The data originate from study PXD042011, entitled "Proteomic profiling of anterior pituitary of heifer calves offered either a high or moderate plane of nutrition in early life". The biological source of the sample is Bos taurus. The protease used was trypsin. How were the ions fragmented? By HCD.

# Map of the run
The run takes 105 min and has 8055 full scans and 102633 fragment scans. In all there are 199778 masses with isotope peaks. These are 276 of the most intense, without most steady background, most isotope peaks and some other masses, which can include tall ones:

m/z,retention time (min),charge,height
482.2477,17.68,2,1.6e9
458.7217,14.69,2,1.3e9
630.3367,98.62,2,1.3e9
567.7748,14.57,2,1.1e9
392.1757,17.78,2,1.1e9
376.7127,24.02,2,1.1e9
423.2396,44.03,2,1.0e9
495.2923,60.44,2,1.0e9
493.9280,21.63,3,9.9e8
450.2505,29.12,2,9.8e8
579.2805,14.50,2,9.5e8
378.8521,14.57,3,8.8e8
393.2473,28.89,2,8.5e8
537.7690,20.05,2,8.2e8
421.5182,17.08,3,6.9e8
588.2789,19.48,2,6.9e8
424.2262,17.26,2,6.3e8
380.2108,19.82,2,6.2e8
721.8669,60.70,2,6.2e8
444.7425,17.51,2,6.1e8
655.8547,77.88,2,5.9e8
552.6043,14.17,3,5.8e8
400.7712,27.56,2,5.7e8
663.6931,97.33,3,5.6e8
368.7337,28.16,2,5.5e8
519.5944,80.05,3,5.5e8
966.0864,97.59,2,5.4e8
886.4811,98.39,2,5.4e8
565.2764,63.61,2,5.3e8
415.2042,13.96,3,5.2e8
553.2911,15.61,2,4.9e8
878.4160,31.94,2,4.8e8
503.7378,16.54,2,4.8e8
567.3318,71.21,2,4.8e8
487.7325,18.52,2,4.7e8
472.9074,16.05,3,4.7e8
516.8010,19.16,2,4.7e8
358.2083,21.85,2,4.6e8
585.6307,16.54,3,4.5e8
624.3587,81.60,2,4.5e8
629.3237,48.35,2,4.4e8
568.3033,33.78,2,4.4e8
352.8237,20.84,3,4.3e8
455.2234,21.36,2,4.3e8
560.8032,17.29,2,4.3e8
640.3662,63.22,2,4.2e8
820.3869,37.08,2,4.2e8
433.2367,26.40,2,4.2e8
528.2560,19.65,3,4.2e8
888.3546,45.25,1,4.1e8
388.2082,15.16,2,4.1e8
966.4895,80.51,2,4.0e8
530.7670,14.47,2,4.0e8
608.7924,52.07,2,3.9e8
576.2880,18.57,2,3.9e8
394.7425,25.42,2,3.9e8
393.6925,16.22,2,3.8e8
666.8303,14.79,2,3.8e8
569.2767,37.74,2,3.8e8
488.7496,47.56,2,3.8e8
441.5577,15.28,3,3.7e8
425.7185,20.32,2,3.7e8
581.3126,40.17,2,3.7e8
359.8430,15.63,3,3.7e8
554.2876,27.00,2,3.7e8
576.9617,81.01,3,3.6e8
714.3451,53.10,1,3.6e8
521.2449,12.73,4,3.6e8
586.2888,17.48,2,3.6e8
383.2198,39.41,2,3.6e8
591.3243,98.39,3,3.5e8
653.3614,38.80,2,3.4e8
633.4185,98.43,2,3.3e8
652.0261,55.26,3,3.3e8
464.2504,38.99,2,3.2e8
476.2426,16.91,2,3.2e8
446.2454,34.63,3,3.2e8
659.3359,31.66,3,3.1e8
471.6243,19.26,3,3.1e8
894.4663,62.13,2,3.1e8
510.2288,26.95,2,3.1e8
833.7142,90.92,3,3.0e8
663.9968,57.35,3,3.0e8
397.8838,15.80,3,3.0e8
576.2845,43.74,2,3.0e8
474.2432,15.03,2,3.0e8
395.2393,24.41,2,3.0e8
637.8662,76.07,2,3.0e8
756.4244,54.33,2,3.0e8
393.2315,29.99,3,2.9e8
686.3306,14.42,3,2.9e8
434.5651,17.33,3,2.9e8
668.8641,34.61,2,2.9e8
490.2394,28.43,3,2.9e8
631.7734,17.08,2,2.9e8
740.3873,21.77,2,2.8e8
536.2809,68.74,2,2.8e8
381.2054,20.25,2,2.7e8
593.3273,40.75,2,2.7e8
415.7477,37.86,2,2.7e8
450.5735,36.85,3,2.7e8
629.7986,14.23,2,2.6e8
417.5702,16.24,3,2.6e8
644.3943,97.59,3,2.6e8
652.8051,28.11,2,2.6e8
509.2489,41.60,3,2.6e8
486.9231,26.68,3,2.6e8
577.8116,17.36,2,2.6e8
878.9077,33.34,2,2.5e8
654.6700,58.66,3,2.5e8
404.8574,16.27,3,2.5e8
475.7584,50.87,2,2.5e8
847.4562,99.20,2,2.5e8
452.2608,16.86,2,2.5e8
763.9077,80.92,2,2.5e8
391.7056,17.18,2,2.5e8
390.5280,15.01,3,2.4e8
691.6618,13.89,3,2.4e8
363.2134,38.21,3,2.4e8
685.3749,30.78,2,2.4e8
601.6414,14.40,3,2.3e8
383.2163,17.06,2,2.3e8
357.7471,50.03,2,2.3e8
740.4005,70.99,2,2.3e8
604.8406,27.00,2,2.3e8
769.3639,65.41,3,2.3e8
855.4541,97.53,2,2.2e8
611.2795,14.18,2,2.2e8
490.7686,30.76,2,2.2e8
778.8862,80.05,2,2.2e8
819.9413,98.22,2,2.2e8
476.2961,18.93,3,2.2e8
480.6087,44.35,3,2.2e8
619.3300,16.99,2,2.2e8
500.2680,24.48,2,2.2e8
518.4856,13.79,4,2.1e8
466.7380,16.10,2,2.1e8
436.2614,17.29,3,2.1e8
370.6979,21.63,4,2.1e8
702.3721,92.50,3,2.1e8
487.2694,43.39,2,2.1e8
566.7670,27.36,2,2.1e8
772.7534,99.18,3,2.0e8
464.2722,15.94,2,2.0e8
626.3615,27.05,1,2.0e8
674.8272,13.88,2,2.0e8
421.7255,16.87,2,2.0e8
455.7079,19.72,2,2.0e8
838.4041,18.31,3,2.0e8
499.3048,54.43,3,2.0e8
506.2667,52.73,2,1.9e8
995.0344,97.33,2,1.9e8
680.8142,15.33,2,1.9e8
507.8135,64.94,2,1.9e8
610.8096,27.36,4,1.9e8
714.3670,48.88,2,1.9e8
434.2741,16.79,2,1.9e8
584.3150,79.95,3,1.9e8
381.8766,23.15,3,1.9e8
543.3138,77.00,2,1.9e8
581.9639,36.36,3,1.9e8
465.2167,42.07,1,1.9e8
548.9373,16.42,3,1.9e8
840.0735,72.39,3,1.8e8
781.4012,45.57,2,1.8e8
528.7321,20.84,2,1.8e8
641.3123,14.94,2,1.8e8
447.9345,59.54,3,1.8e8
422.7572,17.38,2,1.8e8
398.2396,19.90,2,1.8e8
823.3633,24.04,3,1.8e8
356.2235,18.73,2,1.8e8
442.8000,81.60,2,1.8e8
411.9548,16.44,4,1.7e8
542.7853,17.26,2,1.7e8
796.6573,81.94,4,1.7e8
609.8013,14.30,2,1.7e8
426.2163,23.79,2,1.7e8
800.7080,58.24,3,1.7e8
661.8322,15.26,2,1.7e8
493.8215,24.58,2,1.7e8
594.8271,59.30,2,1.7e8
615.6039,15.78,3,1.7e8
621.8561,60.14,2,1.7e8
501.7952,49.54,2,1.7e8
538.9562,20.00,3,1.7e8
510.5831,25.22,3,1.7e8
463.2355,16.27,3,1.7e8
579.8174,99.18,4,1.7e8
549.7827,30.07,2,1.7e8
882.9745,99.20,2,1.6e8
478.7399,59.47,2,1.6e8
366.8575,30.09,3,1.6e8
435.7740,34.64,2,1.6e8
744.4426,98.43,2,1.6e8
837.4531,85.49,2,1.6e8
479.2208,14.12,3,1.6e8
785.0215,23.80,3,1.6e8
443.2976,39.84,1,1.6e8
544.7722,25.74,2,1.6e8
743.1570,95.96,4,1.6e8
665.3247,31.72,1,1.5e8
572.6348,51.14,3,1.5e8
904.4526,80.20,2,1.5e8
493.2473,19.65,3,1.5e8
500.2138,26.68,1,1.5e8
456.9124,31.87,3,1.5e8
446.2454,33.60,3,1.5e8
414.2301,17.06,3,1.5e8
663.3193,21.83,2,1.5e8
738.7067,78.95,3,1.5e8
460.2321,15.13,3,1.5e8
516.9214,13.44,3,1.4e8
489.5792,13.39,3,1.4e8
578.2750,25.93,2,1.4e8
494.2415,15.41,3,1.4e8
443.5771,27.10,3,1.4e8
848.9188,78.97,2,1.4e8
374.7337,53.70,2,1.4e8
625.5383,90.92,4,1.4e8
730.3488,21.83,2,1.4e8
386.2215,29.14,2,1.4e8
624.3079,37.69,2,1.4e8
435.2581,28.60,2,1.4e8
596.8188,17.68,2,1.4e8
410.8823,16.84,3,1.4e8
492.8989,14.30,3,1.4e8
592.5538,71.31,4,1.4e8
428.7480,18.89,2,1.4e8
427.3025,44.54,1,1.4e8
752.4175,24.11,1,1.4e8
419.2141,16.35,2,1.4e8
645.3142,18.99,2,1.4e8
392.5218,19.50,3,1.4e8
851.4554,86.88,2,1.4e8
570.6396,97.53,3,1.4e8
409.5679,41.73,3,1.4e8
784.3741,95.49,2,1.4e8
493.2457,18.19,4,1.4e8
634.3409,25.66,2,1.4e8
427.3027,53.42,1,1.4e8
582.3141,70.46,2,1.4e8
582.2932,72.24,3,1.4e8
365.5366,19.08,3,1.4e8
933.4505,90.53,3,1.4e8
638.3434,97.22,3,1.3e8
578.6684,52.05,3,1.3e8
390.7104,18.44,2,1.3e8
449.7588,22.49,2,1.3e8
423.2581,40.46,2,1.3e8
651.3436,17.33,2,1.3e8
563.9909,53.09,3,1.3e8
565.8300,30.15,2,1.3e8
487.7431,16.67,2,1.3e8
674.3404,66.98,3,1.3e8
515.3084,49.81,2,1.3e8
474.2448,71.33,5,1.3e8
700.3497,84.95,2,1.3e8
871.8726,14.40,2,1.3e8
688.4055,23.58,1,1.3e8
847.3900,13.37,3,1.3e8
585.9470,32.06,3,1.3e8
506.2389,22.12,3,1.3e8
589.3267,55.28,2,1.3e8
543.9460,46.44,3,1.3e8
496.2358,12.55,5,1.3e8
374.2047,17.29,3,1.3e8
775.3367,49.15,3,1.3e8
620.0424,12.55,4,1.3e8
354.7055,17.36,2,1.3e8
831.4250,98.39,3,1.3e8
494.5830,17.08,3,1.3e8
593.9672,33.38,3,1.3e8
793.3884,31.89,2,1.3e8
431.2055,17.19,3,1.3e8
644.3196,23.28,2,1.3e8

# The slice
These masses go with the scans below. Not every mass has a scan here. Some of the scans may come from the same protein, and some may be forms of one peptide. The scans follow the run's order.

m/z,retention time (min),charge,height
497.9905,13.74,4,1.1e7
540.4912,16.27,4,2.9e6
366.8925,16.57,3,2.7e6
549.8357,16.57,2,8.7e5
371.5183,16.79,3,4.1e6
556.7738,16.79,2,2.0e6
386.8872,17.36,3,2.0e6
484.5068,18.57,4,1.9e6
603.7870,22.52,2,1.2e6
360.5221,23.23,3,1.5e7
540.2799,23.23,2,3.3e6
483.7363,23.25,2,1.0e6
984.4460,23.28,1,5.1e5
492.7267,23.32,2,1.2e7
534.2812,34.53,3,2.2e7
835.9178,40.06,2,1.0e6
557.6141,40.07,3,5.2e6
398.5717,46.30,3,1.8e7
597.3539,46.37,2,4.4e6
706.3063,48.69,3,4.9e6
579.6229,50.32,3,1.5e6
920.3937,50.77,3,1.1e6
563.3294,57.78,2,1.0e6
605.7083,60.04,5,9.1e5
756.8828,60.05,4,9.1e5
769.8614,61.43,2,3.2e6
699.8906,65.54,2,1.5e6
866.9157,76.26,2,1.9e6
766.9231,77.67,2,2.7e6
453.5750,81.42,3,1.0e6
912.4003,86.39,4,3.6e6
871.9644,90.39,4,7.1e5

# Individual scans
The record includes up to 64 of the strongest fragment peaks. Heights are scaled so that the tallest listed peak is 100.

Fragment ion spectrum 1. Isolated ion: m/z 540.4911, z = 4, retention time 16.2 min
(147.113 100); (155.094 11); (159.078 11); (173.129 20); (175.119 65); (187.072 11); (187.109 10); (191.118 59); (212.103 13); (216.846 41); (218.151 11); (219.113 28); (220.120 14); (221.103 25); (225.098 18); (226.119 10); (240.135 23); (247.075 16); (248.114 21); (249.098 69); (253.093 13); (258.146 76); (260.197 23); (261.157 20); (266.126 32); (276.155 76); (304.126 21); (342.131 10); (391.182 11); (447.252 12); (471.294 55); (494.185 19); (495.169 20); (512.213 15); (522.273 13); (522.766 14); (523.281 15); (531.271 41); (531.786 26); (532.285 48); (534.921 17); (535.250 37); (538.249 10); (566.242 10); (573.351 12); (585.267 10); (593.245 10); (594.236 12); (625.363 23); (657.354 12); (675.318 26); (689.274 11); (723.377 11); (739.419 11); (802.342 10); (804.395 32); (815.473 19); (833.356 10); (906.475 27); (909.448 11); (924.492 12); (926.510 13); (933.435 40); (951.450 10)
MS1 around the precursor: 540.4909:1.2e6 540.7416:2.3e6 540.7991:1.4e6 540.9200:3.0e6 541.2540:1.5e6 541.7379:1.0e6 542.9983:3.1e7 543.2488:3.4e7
Peak assignments: 147.11 -> y1; 276.16 -> y2; 391.18 -> y3; 538.25 -> y4; 675.32 -> y5; 219.11 -> b2; 258.15 -> y2-H2O; 802.34 -> b15-H2O++; 191.12 -> a2
Peptide: FATSHDAESSQSHVHFDEK (confidence 90%)
Protein: Adipose-secreted signaling protein (ADISSP, Q2KIM1)

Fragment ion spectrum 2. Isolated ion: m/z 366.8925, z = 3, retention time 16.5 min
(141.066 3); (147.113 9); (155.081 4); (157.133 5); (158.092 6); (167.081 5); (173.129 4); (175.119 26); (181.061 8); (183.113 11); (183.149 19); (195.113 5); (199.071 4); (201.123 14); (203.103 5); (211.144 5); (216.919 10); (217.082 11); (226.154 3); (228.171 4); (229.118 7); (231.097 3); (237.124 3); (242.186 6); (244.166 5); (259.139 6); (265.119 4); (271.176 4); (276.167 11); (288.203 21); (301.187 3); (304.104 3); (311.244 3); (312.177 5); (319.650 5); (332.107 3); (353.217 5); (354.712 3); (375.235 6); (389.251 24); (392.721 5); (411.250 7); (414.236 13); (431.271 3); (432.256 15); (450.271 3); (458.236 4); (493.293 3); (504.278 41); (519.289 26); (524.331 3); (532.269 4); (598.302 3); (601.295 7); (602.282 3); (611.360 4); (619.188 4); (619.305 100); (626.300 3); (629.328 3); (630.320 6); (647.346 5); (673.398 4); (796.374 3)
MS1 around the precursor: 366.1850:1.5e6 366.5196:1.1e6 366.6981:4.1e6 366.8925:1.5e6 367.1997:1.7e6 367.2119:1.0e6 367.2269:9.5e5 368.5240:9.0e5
Peak assignments: 175.12 -> y1; 276.17 -> y2; 375.24 -> y3; 432.26 -> y4; 519.29 -> y5; 647.35 -> y6; 493.29 -> y9++; 242.19 -> b2; 158.09 -> y1-NH3; 259.14 -> y2-NH3; 630.32 -> y6-NH3; 311.24 -> a3
Peptide: LKPIQSGVTR (confidence 99%)
Protein: Zinc finger protein 638 (ZNF638, A0AAA9TB71)

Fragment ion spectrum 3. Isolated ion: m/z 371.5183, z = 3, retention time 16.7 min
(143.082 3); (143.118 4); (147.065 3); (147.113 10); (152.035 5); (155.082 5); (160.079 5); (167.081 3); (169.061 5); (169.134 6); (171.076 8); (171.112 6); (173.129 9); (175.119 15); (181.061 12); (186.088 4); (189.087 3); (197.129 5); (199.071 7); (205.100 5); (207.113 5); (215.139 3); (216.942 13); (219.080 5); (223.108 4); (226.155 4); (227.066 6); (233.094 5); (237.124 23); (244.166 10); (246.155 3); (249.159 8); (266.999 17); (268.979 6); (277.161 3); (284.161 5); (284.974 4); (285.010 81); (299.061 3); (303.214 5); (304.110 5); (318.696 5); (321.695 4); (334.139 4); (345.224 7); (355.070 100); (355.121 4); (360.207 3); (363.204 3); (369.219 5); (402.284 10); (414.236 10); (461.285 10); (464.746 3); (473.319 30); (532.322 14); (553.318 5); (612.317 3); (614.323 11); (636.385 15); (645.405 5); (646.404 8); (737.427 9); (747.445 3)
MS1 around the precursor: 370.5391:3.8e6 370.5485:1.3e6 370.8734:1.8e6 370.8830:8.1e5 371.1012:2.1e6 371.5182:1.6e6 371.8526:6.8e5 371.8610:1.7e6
Peak assignments: 147.11 -> y1; 303.21 -> y2; 402.28 -> y3; 473.32 -> y4; 636.39 -> y5; 318.70 -> y5++; 737.43 -> y6; 369.22 -> y6++; 227.07 -> b2-H2O
Peptide: EDMTYAVRK (confidence 99%)
Protein: Serine/arginine-rich splicing factor 1 (SRSF1, Q0VCY7)

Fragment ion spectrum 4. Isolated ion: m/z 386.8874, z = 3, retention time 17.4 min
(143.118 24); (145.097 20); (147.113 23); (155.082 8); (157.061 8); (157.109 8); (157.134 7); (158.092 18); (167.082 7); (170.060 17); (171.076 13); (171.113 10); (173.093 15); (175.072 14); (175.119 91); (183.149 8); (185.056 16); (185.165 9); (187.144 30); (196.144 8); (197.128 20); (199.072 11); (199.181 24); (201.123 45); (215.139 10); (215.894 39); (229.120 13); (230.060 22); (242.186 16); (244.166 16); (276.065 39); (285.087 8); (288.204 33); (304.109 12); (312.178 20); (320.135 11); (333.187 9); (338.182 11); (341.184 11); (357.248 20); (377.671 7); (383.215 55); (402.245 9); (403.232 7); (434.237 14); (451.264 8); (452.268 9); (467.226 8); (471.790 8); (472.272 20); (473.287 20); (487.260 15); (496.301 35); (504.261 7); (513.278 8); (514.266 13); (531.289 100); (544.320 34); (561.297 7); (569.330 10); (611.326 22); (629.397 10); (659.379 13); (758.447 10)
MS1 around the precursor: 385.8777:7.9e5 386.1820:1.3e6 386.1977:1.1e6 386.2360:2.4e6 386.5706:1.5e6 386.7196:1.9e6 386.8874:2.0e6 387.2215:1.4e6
Peak assignments: 175.12 -> y1; 333.19 -> y3; 434.24 -> y4; 531.29 -> y5; 659.38 -> y6; 471.79 -> y9++; 157.11 -> y1-H2O; 158.09 -> y1-NH3; 513.28 -> y5-H2O; 514.27 -> y5-NH3; 199.07 -> b2-H2O
Peptide: ESGLLKPTSAR (confidence 99%)
Protein: Zinc finger protein 638 (ZNF638, A0AAA9TB71)

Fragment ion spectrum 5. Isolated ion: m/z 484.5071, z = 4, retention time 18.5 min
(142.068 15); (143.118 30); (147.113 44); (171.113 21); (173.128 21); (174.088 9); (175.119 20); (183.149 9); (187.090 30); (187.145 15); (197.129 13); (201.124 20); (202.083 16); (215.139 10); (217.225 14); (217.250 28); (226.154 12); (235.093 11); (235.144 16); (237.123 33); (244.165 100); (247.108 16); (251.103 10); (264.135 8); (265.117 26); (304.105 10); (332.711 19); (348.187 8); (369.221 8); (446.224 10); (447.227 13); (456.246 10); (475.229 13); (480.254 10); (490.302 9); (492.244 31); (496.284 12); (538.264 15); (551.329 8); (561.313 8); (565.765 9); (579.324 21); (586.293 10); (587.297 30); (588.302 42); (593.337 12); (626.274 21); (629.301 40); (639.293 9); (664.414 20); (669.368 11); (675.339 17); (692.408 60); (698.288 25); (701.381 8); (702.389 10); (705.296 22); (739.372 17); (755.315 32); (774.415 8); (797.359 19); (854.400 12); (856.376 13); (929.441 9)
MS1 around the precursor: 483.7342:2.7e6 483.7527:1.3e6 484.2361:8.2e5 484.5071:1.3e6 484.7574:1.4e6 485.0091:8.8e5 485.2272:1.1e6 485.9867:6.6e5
Peak assignments: 147.11 -> y1; 348.19 -> y4; 492.24 -> y6; 629.30 -> y7; 929.44 -> y10; 565.77 -> y12++; 496.28 -> b4; 593.34 -> b5; 692.41 -> b6; 175.12 -> b3-H2O++; 183.15 -> a2; 664.41 -> a6; 480.25 -> precursor-NH3++++; 202.08 -> int(GSG); 579.32 -> int(PREPV)
Peptide: IPREPVINSSNVHGSGGSK (confidence 99%)
Protein: Zinc finger protein 638 (ZNF638, A0AAA9TB71)

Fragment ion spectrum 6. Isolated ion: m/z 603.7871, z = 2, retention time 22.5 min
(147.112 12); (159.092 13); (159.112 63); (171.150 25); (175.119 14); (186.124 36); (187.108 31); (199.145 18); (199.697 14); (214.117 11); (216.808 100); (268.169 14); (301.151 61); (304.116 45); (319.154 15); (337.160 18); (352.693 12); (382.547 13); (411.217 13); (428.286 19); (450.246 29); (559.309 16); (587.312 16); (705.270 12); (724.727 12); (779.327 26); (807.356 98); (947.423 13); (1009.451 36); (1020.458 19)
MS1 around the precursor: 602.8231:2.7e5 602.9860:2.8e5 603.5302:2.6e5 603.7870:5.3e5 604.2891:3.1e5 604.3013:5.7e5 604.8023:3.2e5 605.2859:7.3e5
Peak assignments: 147.11 -> y1; 807.36 -> y7; 1020.46 -> y9; 187.11 -> b2; 301.15 -> b3; 159.11 -> a2; 304.12 -> int(ESS)
Peptide: SVNVPESSEMK (confidence 90%)
Protein: Zinc finger protein 638 (ZNF638, A0AAA9TB71)

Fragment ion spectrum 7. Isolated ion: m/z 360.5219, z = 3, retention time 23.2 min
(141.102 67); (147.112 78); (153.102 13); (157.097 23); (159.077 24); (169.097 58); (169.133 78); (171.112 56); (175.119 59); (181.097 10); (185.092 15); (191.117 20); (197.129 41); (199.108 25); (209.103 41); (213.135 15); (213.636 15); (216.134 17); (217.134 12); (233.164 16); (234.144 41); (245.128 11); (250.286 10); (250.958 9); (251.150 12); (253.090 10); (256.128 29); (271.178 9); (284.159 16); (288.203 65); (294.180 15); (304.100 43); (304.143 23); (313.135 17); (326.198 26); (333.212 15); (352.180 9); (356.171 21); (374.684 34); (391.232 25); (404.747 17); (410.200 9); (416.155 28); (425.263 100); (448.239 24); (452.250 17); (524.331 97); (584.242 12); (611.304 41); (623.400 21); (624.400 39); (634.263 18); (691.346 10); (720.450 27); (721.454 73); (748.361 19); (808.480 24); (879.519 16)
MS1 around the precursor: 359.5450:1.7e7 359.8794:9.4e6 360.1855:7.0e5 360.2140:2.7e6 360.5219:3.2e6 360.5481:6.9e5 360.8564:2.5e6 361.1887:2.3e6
Peak assignments: 147.11 -> y1; 234.14 -> y2; 333.21 -> y3; 448.24 -> y4; 611.30 -> y5; 748.36 -> y6; 374.68 -> y6++; 410.20 -> y7++; 216.13 -> y2-H2O; 233.16 -> a2
Peptide: IFAHYDVSK (confidence 99%)
Protein: Secretagogin (SCGN, A5PJN0)

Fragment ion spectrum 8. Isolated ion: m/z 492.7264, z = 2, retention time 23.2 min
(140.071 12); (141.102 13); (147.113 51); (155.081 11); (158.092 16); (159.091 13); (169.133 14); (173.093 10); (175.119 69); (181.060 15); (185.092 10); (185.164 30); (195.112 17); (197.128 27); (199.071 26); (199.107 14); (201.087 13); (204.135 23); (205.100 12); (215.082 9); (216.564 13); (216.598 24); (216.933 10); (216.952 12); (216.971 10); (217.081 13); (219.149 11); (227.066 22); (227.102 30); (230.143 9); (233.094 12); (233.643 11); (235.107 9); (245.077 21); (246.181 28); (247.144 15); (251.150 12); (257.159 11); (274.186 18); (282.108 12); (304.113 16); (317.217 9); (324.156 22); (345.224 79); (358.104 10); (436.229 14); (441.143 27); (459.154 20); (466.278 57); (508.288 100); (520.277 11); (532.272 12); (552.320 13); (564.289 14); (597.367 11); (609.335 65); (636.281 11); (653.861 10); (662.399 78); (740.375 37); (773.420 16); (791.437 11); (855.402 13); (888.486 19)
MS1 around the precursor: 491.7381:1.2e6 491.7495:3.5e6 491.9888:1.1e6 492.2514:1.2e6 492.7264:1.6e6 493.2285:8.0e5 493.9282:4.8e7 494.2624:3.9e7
Relative to scan 3, the neutral mass is about 128.09 Da lighter. Shifted by that mass: scan 3's y2 to 175.12 (y1 here), y3 to 274.19 (y2 here), y4 to 345.22 (y3 here), y5 to 508.29 (y4 here), y6 to 609.34 (y5 here).
Peak assignments: 175.12 -> y1; 274.19 -> y2; 345.22 -> y3; 508.29 -> y4; 609.34 -> y5; 740.38 -> y6; 855.40 -> y7; 245.08 -> b2; 158.09 -> y1-NH3; 257.16 -> y2-NH3; 227.07 -> b2-H2O; 358.10 -> b3-H2O; 459.15 -> b4-H2O; 217.08 -> a2
Peptide: EDMTYAVR (confidence 99%)
Protein: Serine/arginine-rich splicing factor 1 (SRSF1, Q0VCY7)

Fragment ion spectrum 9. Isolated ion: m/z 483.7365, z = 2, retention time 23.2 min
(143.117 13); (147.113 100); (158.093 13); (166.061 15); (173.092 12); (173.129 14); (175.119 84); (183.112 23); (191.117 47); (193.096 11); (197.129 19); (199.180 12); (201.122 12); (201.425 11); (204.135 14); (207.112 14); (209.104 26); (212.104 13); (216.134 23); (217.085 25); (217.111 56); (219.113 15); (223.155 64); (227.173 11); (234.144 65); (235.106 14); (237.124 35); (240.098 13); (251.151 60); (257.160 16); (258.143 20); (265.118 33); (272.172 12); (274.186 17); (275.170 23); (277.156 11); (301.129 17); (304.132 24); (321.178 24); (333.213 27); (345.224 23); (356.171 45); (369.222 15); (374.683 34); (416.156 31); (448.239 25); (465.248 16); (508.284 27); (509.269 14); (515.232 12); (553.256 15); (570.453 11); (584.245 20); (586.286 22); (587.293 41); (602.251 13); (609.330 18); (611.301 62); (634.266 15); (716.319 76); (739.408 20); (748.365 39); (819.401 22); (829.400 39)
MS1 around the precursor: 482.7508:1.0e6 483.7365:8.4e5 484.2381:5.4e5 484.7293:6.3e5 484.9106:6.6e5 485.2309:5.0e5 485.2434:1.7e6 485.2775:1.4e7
Relative to scan 7, this peptide measures about 113.09 Da lighter. The two peak together, so the shorter may have broken off the longer in the ion source. Recurring here: scan 7's y1, y2, y3, y4, y5, y6 and y6++.
Peak assignments: 147.11 -> y1; 234.14 -> y2; 333.21 -> y3; 448.24 -> y4; 611.30 -> y5; 748.37 -> y6; 374.68 -> y6++; 819.40 -> y7; 219.11 -> b2; 356.17 -> b3; 634.27 -> b5; 216.13 -> y2-H2O; 191.12 -> a2; 416.16 -> int(HYD)
Peptide: FAHYDVSK (confidence 99%)
Protein: Secretagogin (SCGN, A5PJN0)

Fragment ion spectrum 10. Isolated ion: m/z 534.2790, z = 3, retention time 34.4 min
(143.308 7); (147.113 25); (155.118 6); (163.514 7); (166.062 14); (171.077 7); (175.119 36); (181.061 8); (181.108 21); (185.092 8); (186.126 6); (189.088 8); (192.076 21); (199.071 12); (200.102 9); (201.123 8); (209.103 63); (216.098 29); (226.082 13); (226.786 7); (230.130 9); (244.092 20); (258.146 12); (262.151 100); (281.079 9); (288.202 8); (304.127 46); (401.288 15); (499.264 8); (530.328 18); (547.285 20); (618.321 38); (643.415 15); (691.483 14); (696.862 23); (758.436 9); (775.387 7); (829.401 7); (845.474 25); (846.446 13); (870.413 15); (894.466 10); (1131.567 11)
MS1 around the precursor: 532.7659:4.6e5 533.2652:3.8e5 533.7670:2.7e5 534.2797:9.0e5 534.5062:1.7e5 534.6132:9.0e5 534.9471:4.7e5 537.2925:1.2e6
Peak assignments: 175.12 -> y1; 262.15 -> y2; 547.29 -> y5; 618.32 -> y6; 894.47 -> y8; 696.86 -> y13++; 209.10 -> b2; 870.41 -> b8; 181.11 -> a2
Peptide: AHGGRIDYIAGLDSR (confidence 99%)
Protein: Adenine phosphoribosyltransferase (APRT, Q56JW4)

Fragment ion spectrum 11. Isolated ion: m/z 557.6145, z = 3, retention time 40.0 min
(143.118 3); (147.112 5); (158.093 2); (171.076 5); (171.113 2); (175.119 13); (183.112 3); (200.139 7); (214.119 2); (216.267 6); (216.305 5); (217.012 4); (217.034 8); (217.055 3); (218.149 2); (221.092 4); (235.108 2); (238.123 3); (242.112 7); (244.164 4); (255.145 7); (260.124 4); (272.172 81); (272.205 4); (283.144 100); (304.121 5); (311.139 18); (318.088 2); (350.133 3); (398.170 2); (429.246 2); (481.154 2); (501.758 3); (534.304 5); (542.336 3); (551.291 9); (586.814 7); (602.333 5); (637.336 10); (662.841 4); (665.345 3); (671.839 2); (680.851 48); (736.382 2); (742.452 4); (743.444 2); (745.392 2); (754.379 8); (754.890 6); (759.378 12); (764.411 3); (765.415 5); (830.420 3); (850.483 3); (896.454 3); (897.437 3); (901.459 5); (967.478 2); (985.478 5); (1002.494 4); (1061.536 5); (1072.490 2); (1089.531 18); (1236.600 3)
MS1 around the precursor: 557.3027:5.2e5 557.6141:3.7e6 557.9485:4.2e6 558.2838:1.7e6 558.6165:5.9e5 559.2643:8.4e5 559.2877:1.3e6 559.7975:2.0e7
Peak assignments: 175.12 -> y1; 272.17 -> y2; 759.38 -> y7; 501.76 -> y9++; 551.29 -> y10++; 586.81 -> y11++; 637.34 -> y12++; 680.85 -> y13++; 754.38 -> y14++; 311.14 -> b2; 398.17 -> b3; 158.09 -> y1-NH3; 255.15 -> y2-NH3; 985.48 -> y9-NH3; 283.14 -> a2; 143.12 -> int(AV-CO); 171.11 -> int(AV); 235.11 -> int(FS); 242.11 -> int(STA-H2O); 260.12 -> int(STA)
Peptide: YFSTAVSRPGFGEPR (confidence 99%)
Protein: MHC class I antigen (A0A7S6NJ37)

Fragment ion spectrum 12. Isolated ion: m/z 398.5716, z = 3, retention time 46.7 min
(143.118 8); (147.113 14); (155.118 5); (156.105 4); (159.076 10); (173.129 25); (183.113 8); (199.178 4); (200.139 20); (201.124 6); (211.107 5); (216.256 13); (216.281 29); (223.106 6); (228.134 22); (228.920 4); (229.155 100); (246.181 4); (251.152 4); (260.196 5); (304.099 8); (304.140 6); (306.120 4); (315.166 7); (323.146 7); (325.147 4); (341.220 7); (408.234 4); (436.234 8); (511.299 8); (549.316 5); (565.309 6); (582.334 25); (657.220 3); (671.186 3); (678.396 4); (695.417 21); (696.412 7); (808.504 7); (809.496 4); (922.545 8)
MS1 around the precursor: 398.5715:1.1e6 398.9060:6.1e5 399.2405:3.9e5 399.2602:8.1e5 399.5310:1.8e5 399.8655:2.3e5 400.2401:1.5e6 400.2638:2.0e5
Peak assignments: 147.11 -> y1; 260.20 -> y2; 511.30 -> y4; 582.33 -> y5; 695.42 -> y6; 808.50 -> y7; 922.55 -> y8; 159.08 -> b2; 565.31 -> y5-NH3; 678.40 -> y6-NH3; 315.17 -> int(SIN); 323.15 -> int(ANH); 341.22 -> int(INL)
Peptide: ASINLLANHLK (confidence 99%)
Protein: Adenine phosphoribosyltransferase (APRT, Q56JW4)

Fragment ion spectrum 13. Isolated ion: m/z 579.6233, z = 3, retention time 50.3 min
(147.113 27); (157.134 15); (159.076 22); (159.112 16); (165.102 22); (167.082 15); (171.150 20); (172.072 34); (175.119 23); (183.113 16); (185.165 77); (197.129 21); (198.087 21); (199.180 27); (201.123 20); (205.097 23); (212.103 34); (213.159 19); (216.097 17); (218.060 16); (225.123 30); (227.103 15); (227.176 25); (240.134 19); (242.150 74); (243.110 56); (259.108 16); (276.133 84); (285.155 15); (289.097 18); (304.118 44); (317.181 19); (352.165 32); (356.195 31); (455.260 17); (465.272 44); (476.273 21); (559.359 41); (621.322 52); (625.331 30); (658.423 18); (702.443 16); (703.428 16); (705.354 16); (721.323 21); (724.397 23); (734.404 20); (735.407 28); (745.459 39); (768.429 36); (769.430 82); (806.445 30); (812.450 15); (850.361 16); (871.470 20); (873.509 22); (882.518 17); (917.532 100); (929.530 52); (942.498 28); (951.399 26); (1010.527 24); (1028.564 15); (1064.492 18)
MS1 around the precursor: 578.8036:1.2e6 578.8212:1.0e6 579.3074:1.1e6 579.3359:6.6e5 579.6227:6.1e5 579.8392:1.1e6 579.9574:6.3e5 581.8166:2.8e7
Peak assignments: nothing assigned
Peptide: no reliable match

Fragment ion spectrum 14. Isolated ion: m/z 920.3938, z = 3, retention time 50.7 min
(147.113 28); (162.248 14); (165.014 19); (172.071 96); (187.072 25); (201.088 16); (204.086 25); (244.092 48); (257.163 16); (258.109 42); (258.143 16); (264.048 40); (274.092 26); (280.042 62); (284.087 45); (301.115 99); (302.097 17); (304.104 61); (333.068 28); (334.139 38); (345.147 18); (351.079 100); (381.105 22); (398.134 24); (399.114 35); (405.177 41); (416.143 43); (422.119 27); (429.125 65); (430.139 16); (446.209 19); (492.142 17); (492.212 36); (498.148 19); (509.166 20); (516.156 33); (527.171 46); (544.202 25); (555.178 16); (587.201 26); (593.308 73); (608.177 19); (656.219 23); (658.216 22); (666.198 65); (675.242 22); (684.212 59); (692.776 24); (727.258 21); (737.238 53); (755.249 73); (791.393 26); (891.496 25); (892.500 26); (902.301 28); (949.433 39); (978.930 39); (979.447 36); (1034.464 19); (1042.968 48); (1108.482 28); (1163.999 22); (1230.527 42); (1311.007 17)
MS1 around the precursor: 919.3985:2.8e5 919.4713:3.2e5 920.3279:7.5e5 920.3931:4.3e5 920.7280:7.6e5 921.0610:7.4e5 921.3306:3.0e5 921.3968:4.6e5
Peak assignments: 147.11 -> y1; 593.31 -> y5; 949.43 -> y9; 791.39 -> y14++; 978.93 -> y17++; 1042.97 -> y18++; 1108.48 -> y19++; 172.07 -> b2; 301.12 -> b3; 416.14 -> b4; 544.20 -> b5; 675.24 -> b6; 257.16 -> y2-H2O; 258.14 -> y2-NH3; 1034.46 -> y18-NH3++; 1164.00 -> y20-NH3++; 284.09 -> b3-NH3; 398.13 -> b4-H2O; 399.11 -> b4-NH3; 527.17 -> b5-NH3; 658.22 -> b6-NH3; 302.10 -> int(GED)
Peptide: NGEDQMQDMEFVETRPSGDGNFQK (confidence 90%)
Protein: MHC class I antigen (A0A7S6NJ37)

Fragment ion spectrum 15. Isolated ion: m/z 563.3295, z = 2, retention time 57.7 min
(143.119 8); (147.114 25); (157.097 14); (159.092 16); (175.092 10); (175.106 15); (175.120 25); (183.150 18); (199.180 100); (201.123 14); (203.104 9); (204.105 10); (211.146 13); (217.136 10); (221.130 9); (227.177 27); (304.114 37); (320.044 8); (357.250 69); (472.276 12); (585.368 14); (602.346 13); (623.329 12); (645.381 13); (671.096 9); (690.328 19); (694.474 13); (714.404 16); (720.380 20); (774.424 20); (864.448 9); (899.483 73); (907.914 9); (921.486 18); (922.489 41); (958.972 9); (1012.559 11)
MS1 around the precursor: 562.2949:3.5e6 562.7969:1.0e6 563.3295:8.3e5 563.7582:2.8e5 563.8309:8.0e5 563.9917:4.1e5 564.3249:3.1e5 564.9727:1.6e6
Peak assignments: 147.11 -> y1; 357.25 -> y3; 472.28 -> y4; 585.37 -> y5; 714.40 -> y6; 899.48 -> y8; 1012.56 -> y9; 227.18 -> b2; 199.18 -> a2; 183.15 -> int(PL-CO); 211.15 -> int(PL)
Peptide: LLGQEIDPLK (confidence 99%)
Protein: Kynurenine aminotransferase 1 (KYAT1, A0AAA9TKC4)

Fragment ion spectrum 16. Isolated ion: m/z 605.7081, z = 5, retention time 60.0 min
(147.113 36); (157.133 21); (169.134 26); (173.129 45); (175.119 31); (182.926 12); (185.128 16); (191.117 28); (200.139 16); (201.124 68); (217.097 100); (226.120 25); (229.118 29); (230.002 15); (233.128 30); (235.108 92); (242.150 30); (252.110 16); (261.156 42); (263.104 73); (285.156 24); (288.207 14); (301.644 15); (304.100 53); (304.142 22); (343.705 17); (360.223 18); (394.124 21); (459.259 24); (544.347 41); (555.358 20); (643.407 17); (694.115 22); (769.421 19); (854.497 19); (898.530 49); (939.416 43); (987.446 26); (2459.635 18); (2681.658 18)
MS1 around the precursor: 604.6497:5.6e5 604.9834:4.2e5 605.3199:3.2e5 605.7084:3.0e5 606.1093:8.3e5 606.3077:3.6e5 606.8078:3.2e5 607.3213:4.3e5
Peak assignments: 147.11 -> y1; 261.16 -> y2; 360.22 -> y3; 544.35 -> y5; 643.41 -> y6; 898.53 -> y9; 769.42 -> y15++; 263.10 -> b2; 235.11 -> a2
Peptide: FDPYEHEALFHTPVEGKEPGTVALVNK (confidence 90%)
Protein: GrpE protein homolog 1, mitochondrial (GRPEL1, Q3SZC1)

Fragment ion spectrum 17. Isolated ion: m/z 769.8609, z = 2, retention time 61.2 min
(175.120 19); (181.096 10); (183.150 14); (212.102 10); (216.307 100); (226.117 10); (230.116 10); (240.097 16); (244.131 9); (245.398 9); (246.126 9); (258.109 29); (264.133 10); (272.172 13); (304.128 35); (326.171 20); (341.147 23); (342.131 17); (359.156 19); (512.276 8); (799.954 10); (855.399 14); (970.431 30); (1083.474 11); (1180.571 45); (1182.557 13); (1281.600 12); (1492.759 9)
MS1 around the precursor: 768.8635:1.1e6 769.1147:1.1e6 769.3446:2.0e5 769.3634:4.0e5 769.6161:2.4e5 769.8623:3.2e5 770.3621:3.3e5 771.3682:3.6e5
Peak assignments: 175.12 -> y1; 855.40 -> y7; 970.43 -> y8; 1180.57 -> y10; 1281.60 -> y11; 258.11 -> b2; 359.16 -> b3; 240.10 -> b2-H2O; 341.15 -> b3-H2O; 342.13 -> b3-NH3; 230.12 -> a2; 326.17 -> int(PLD)
Peptide: QETPLDSSVEFMR (confidence 90%)
Protein: Secretagogin (SCGN, A5PJN0)

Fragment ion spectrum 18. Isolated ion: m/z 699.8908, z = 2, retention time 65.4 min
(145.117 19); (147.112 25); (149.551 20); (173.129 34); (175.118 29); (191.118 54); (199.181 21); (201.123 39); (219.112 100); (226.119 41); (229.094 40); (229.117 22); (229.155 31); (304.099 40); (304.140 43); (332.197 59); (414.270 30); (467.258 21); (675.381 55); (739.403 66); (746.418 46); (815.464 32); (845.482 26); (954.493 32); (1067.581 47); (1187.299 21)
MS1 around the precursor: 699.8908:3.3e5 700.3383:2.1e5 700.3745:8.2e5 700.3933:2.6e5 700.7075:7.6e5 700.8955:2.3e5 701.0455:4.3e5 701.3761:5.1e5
Peak assignments: 147.11 -> y1; 414.27 -> y4; 739.40 -> y7; 954.49 -> y9; 1067.58 -> y10; 219.11 -> b2; 332.20 -> b3; 191.12 -> a2; 229.09 -> int(NN)
Peptide: AFILNTPNNPLGK (confidence 99%)
Protein: Kynurenine aminotransferase 1 (KYAT1, A0AAA9TKC4)

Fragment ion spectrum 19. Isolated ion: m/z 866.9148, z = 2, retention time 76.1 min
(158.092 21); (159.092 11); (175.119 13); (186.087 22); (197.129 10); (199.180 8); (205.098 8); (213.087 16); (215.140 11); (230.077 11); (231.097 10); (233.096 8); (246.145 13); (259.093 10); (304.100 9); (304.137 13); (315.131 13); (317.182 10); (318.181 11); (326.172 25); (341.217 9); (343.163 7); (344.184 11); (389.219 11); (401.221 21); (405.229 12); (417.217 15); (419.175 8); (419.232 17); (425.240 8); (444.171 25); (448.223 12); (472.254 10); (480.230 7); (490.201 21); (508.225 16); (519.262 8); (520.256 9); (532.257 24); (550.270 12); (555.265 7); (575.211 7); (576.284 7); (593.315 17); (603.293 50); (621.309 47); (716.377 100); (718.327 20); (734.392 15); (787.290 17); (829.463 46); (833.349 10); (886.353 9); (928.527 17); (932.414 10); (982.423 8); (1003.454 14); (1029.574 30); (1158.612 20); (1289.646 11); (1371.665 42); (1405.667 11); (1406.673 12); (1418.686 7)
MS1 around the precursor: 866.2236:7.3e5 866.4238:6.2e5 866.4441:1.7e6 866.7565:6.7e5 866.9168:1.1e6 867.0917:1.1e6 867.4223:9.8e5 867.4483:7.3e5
Peak assignments: 175.12 -> y1; 405.23 -> y3; 520.26 -> y4; 716.38 -> y6; 829.46 -> y7; 928.53 -> y8; 1029.57 -> y9; 1158.61 -> y10; 1289.65 -> y11; 1418.69 -> y12; 186.09 -> b2; 315.13 -> b3; 444.17 -> b4; 575.21 -> b5; 787.29 -> b7-H2O; 886.35 -> b8-H2O; 158.09 -> a2; 425.24 -> int(IPVD)
Peptide: [Carbamidomethyl]-GAEEMETVIPVDVMR (confidence 70%); alternatively none of these (confidence 30%)
Protein: Parkinson disease protein 7 homolog (PARK7, Q5E946), if the peptide is right

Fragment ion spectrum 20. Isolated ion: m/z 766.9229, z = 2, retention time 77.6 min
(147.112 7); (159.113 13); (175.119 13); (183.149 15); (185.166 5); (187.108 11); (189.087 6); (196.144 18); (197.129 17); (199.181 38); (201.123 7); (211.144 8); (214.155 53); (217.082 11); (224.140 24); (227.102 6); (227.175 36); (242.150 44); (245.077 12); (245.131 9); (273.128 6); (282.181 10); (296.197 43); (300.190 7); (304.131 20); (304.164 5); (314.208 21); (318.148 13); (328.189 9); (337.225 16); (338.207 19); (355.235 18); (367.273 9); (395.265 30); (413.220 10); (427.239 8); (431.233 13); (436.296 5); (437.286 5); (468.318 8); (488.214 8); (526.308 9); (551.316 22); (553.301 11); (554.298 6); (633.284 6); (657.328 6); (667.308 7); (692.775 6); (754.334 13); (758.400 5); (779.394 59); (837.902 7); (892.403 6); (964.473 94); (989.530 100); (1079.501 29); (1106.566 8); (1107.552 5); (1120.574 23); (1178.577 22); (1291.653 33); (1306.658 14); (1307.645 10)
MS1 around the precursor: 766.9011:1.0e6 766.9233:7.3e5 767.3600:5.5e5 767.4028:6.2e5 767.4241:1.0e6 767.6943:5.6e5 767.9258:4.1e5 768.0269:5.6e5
Peak assignments: 147.11 -> y1; 553.30 -> y5; 779.39 -> y7; 989.53 -> y9; 1120.57 -> y10; 1306.66 -> y12; 227.18 -> b2; 314.21 -> b3; 296.20 -> b3-H2O; 395.27 -> b4-H2O; 526.31 -> b5-H2O; 199.18 -> a2; 758.40 -> precursor-NH3++; 282.18 -> int(LSV-H2O); 300.19 -> int(LSV); 318.15 -> int(SVM); 431.23 -> int(LSVM); 633.28 -> int(PEGYSV); 657.33 -> int(PIPEGY)
Peptide: LLSVMPIPEGYSVK (confidence 99%)
Protein: Adipose-secreted signaling protein (ADISSP, Q2KIM1)
Likely also present: QIIVDPLSFSEER/2 at m/z 766.90, with 175.12 -> y1; 242.15 -> b2; 304.16 -> y2; 355.24 -> b3; 667.31 -> y5; 754.33 -> y6; 964.47 -> y8; 1079.50 -> y9; 1291.65 -> y11

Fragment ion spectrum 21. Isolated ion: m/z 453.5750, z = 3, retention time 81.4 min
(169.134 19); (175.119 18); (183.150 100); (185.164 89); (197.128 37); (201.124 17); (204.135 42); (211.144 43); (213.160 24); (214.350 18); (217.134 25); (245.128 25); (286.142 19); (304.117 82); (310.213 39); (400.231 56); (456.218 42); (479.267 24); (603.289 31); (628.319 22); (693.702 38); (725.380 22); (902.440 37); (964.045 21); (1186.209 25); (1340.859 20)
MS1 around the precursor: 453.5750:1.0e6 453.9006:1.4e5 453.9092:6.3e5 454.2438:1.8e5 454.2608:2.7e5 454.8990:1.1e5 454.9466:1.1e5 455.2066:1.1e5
Peak assignments: 204.14 -> y2; 456.22 -> y4; 603.29 -> y5; 902.44 -> y8; 245.13 -> b2; 217.13 -> a2; 286.14 -> int(VAD); 310.21 -> int(PLV)
Peptide: FPLVADLFHDGK (confidence 90%)
Protein: Unconventional myosin-Vb (MYO5B, A0A3Q1MKF2)

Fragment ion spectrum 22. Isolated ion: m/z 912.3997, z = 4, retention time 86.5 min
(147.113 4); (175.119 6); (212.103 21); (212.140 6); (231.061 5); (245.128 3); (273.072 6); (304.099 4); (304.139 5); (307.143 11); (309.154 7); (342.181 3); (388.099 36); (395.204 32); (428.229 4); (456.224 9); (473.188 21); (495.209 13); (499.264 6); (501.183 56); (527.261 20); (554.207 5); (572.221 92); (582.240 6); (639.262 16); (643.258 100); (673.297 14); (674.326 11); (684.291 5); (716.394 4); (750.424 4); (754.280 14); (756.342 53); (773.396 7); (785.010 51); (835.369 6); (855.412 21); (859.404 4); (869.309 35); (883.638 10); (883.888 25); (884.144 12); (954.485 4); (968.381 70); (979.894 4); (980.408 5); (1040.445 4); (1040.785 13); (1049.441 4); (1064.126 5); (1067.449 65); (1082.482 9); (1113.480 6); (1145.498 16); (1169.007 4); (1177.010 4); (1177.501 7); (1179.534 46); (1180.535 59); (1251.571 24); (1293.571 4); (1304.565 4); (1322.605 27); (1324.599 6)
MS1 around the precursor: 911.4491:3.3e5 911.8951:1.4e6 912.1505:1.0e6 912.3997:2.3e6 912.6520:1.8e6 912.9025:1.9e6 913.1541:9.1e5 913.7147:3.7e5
Peak assignments: 175.12 -> y1; 395.20 -> y3; 673.30 -> y5; 835.37 -> y14++; 1177.01 -> y20++; 785.01 -> y20+++; 1040.45 -> y26+++; 1064.13 -> y27+++; 1145.50 -> y29+++; 883.64 -> y30++++; 212.10 -> b3; 309.15 -> b4; 456.22 -> b5; 527.26 -> b6; 674.33 -> b7; 773.40 -> b8; 1293.57 -> b12; 428.23 -> a5; 499.26 -> a6; 342.18 -> int(PPF); 684.29 -> int(PRDAED); 883.89 -> y30++++ isotope; 884.14 -> y30++++ 2nd isotope; 1040.79 -> y26+++ isotope; 1177.50 -> y20++ isotope
Peptide: GGPPFAFVEFEDPRDAEDAVYGRDGYDYDGYR picked at isotope +1 (confidence 40%); alternatively none of these (confidence 60%)
Protein: Serine/arginine-rich splicing factor 1 (SRSF1, Q0VCY7), if the peptide is right

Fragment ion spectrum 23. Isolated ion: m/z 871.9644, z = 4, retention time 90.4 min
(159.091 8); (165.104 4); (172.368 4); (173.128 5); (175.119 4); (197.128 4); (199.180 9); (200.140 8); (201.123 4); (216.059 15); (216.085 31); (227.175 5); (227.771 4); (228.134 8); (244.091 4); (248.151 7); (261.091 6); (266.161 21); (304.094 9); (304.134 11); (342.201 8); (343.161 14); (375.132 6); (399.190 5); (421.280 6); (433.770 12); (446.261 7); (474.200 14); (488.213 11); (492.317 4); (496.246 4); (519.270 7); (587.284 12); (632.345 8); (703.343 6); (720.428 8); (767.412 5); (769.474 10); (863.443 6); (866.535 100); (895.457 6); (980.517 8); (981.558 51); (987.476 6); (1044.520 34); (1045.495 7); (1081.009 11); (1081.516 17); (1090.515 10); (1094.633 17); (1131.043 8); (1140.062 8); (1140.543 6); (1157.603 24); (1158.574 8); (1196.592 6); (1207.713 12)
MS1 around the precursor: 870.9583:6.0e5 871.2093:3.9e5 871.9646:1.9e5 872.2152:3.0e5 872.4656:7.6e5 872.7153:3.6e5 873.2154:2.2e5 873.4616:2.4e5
Peak assignments: 446.26 -> y4; 769.47 -> y7; 866.54 -> y8; 433.77 -> y8++; 981.56 -> y9; 1094.63 -> y10; 1207.71 -> y11; 266.16 -> b2; 248.15 -> b2-H2O; 987.48 -> b17-NH3++; 1081.01 -> b19-H2O++; 1081.52 -> b19-NH3++; 1131.04 -> b20-NH3++; 173.13 -> int(VT-CO); 199.18 -> int(LL-CO); 201.12 -> int(VT); 227.18 -> int(LL); 342.20 -> int(LLD); 421.28 -> int(PPLI); 492.32 -> int(PPLIA); 159.09 -> immonium W
Peptide: HKPWLEPTYHGLVTESDSTVLLDPPLIALDK (confidence 60%); alternatively none of these (confidence 40%)
Protein: Calsyntenin 1 (CLSTN1, A0A3Q1N0Y8), if the peptide is right

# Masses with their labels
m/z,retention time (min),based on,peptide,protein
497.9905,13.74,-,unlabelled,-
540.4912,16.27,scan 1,FATSHDAESSQSHVHFDEK,ADISSP
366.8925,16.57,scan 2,LKPIQSGVTR,ZNF638
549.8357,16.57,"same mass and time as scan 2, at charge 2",LKPIQSGVTR,ZNF638
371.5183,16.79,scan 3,EDMTYAVRK,SRSF1
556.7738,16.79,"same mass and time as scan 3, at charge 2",EDMTYAVRK,SRSF1
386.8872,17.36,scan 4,ESGLLKPTSAR,ZNF638
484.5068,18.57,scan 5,IPREPVINSSNVHGSGGSK,ZNF638
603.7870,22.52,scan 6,SVNVPESSEMK,ZNF638
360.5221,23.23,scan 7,IFAHYDVSK,SCGN
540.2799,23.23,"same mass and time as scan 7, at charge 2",IFAHYDVSK,SCGN
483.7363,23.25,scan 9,FAHYDVSK,SCGN
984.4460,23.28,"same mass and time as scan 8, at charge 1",EDMTYAVR,SRSF1
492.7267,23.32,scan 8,EDMTYAVR,SRSF1
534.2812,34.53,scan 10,AHGGRIDYIAGLDSR,APRT
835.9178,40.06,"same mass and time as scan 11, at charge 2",YFSTAVSRPGFGEPR,MHC class I antigen (A0A7S6NJ37)
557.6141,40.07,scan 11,YFSTAVSRPGFGEPR,MHC class I antigen (A0A7S6NJ37)
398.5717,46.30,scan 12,ASINLLANHLK,APRT
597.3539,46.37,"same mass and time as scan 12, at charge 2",ASINLLANHLK,APRT
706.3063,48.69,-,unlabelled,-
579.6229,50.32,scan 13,unlabelled,-
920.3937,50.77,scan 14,NGEDQMQDMEFVETRPSGDGNFQK,MHC class I antigen (A0A7S6NJ37)
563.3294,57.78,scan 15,LLGQEIDPLK,KYAT1
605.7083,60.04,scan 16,FDPYEHEALFHTPVEGKEPGTVALVNK,GRPEL1
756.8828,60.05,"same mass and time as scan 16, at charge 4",FDPYEHEALFHTPVEGKEPGTVALVNK,GRPEL1
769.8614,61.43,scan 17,QETPLDSSVEFMR,SCGN
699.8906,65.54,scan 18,AFILNTPNNPLGK,KYAT1
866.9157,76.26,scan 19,[Carbamidomethyl]-GAEEMETVIPVDVMR (uncertain),"PARK7, if the peptide is right"
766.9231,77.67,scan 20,LLSVMPIPEGYSVK,ADISSP
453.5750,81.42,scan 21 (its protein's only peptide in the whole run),FPLVADLFHDGK,MYO5B (rests on one peptide)
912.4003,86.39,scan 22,GGPPFAFVEFEDPRDAEDAVYGRDGYDYDGYR picked at isotope +1 (only a guess),"SRSF1, if the peptide is right"
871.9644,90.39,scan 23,HKPWLEPTYHGLVTESDSTVLLDPPLIALDK (uncertain),"CLSTN1, if the peptide is right"

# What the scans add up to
- Scans 1 and 20: 2 peptides of Adipose-secreted signaling protein (ADISSP, Q2KIM1). These scans cover residues 17-35 and 92-105 of its 174 residues.
- Scans 2, 4, 5 and 6: 4 peptides of Zinc finger protein 638 (ZNF638, A0AAA9TB71). These scans cover residues 491-509, 995-1005, 1570-1580 and 1590-1599 of its 2108 residues.
- Scans 3 and 8: 2 peptides of Serine/arginine-rich splicing factor 1 (SRSF1, Q0VCY7). These scans cover residues 166-174 of its 248 residues. Scan 22 may belong here too.
- Scans 7, 9 and 17: 3 peptides of Secretagogin (SCGN, A5PJN0). These scans cover residues 100-112 and 205-213 of its 276 residues.
- Scans 10 and 12: 2 peptides of Adenine phosphoribosyltransferase (APRT, Q56JW4). These scans cover residues 41-51 and 53-67 of its 180 residues.
- Scans 11 and 14: 2 peptides of MHC class I antigen (A0A7S6NJ37). These scans cover residues 28-42 and 241-264 of its 359 residues.
- Scans 15 and 18: 2 peptides of Kynurenine aminotransferase 1 (KYAT1, A0AAA9TKC4). These scans cover residues 98-107 and 192-204 of its 448 residues.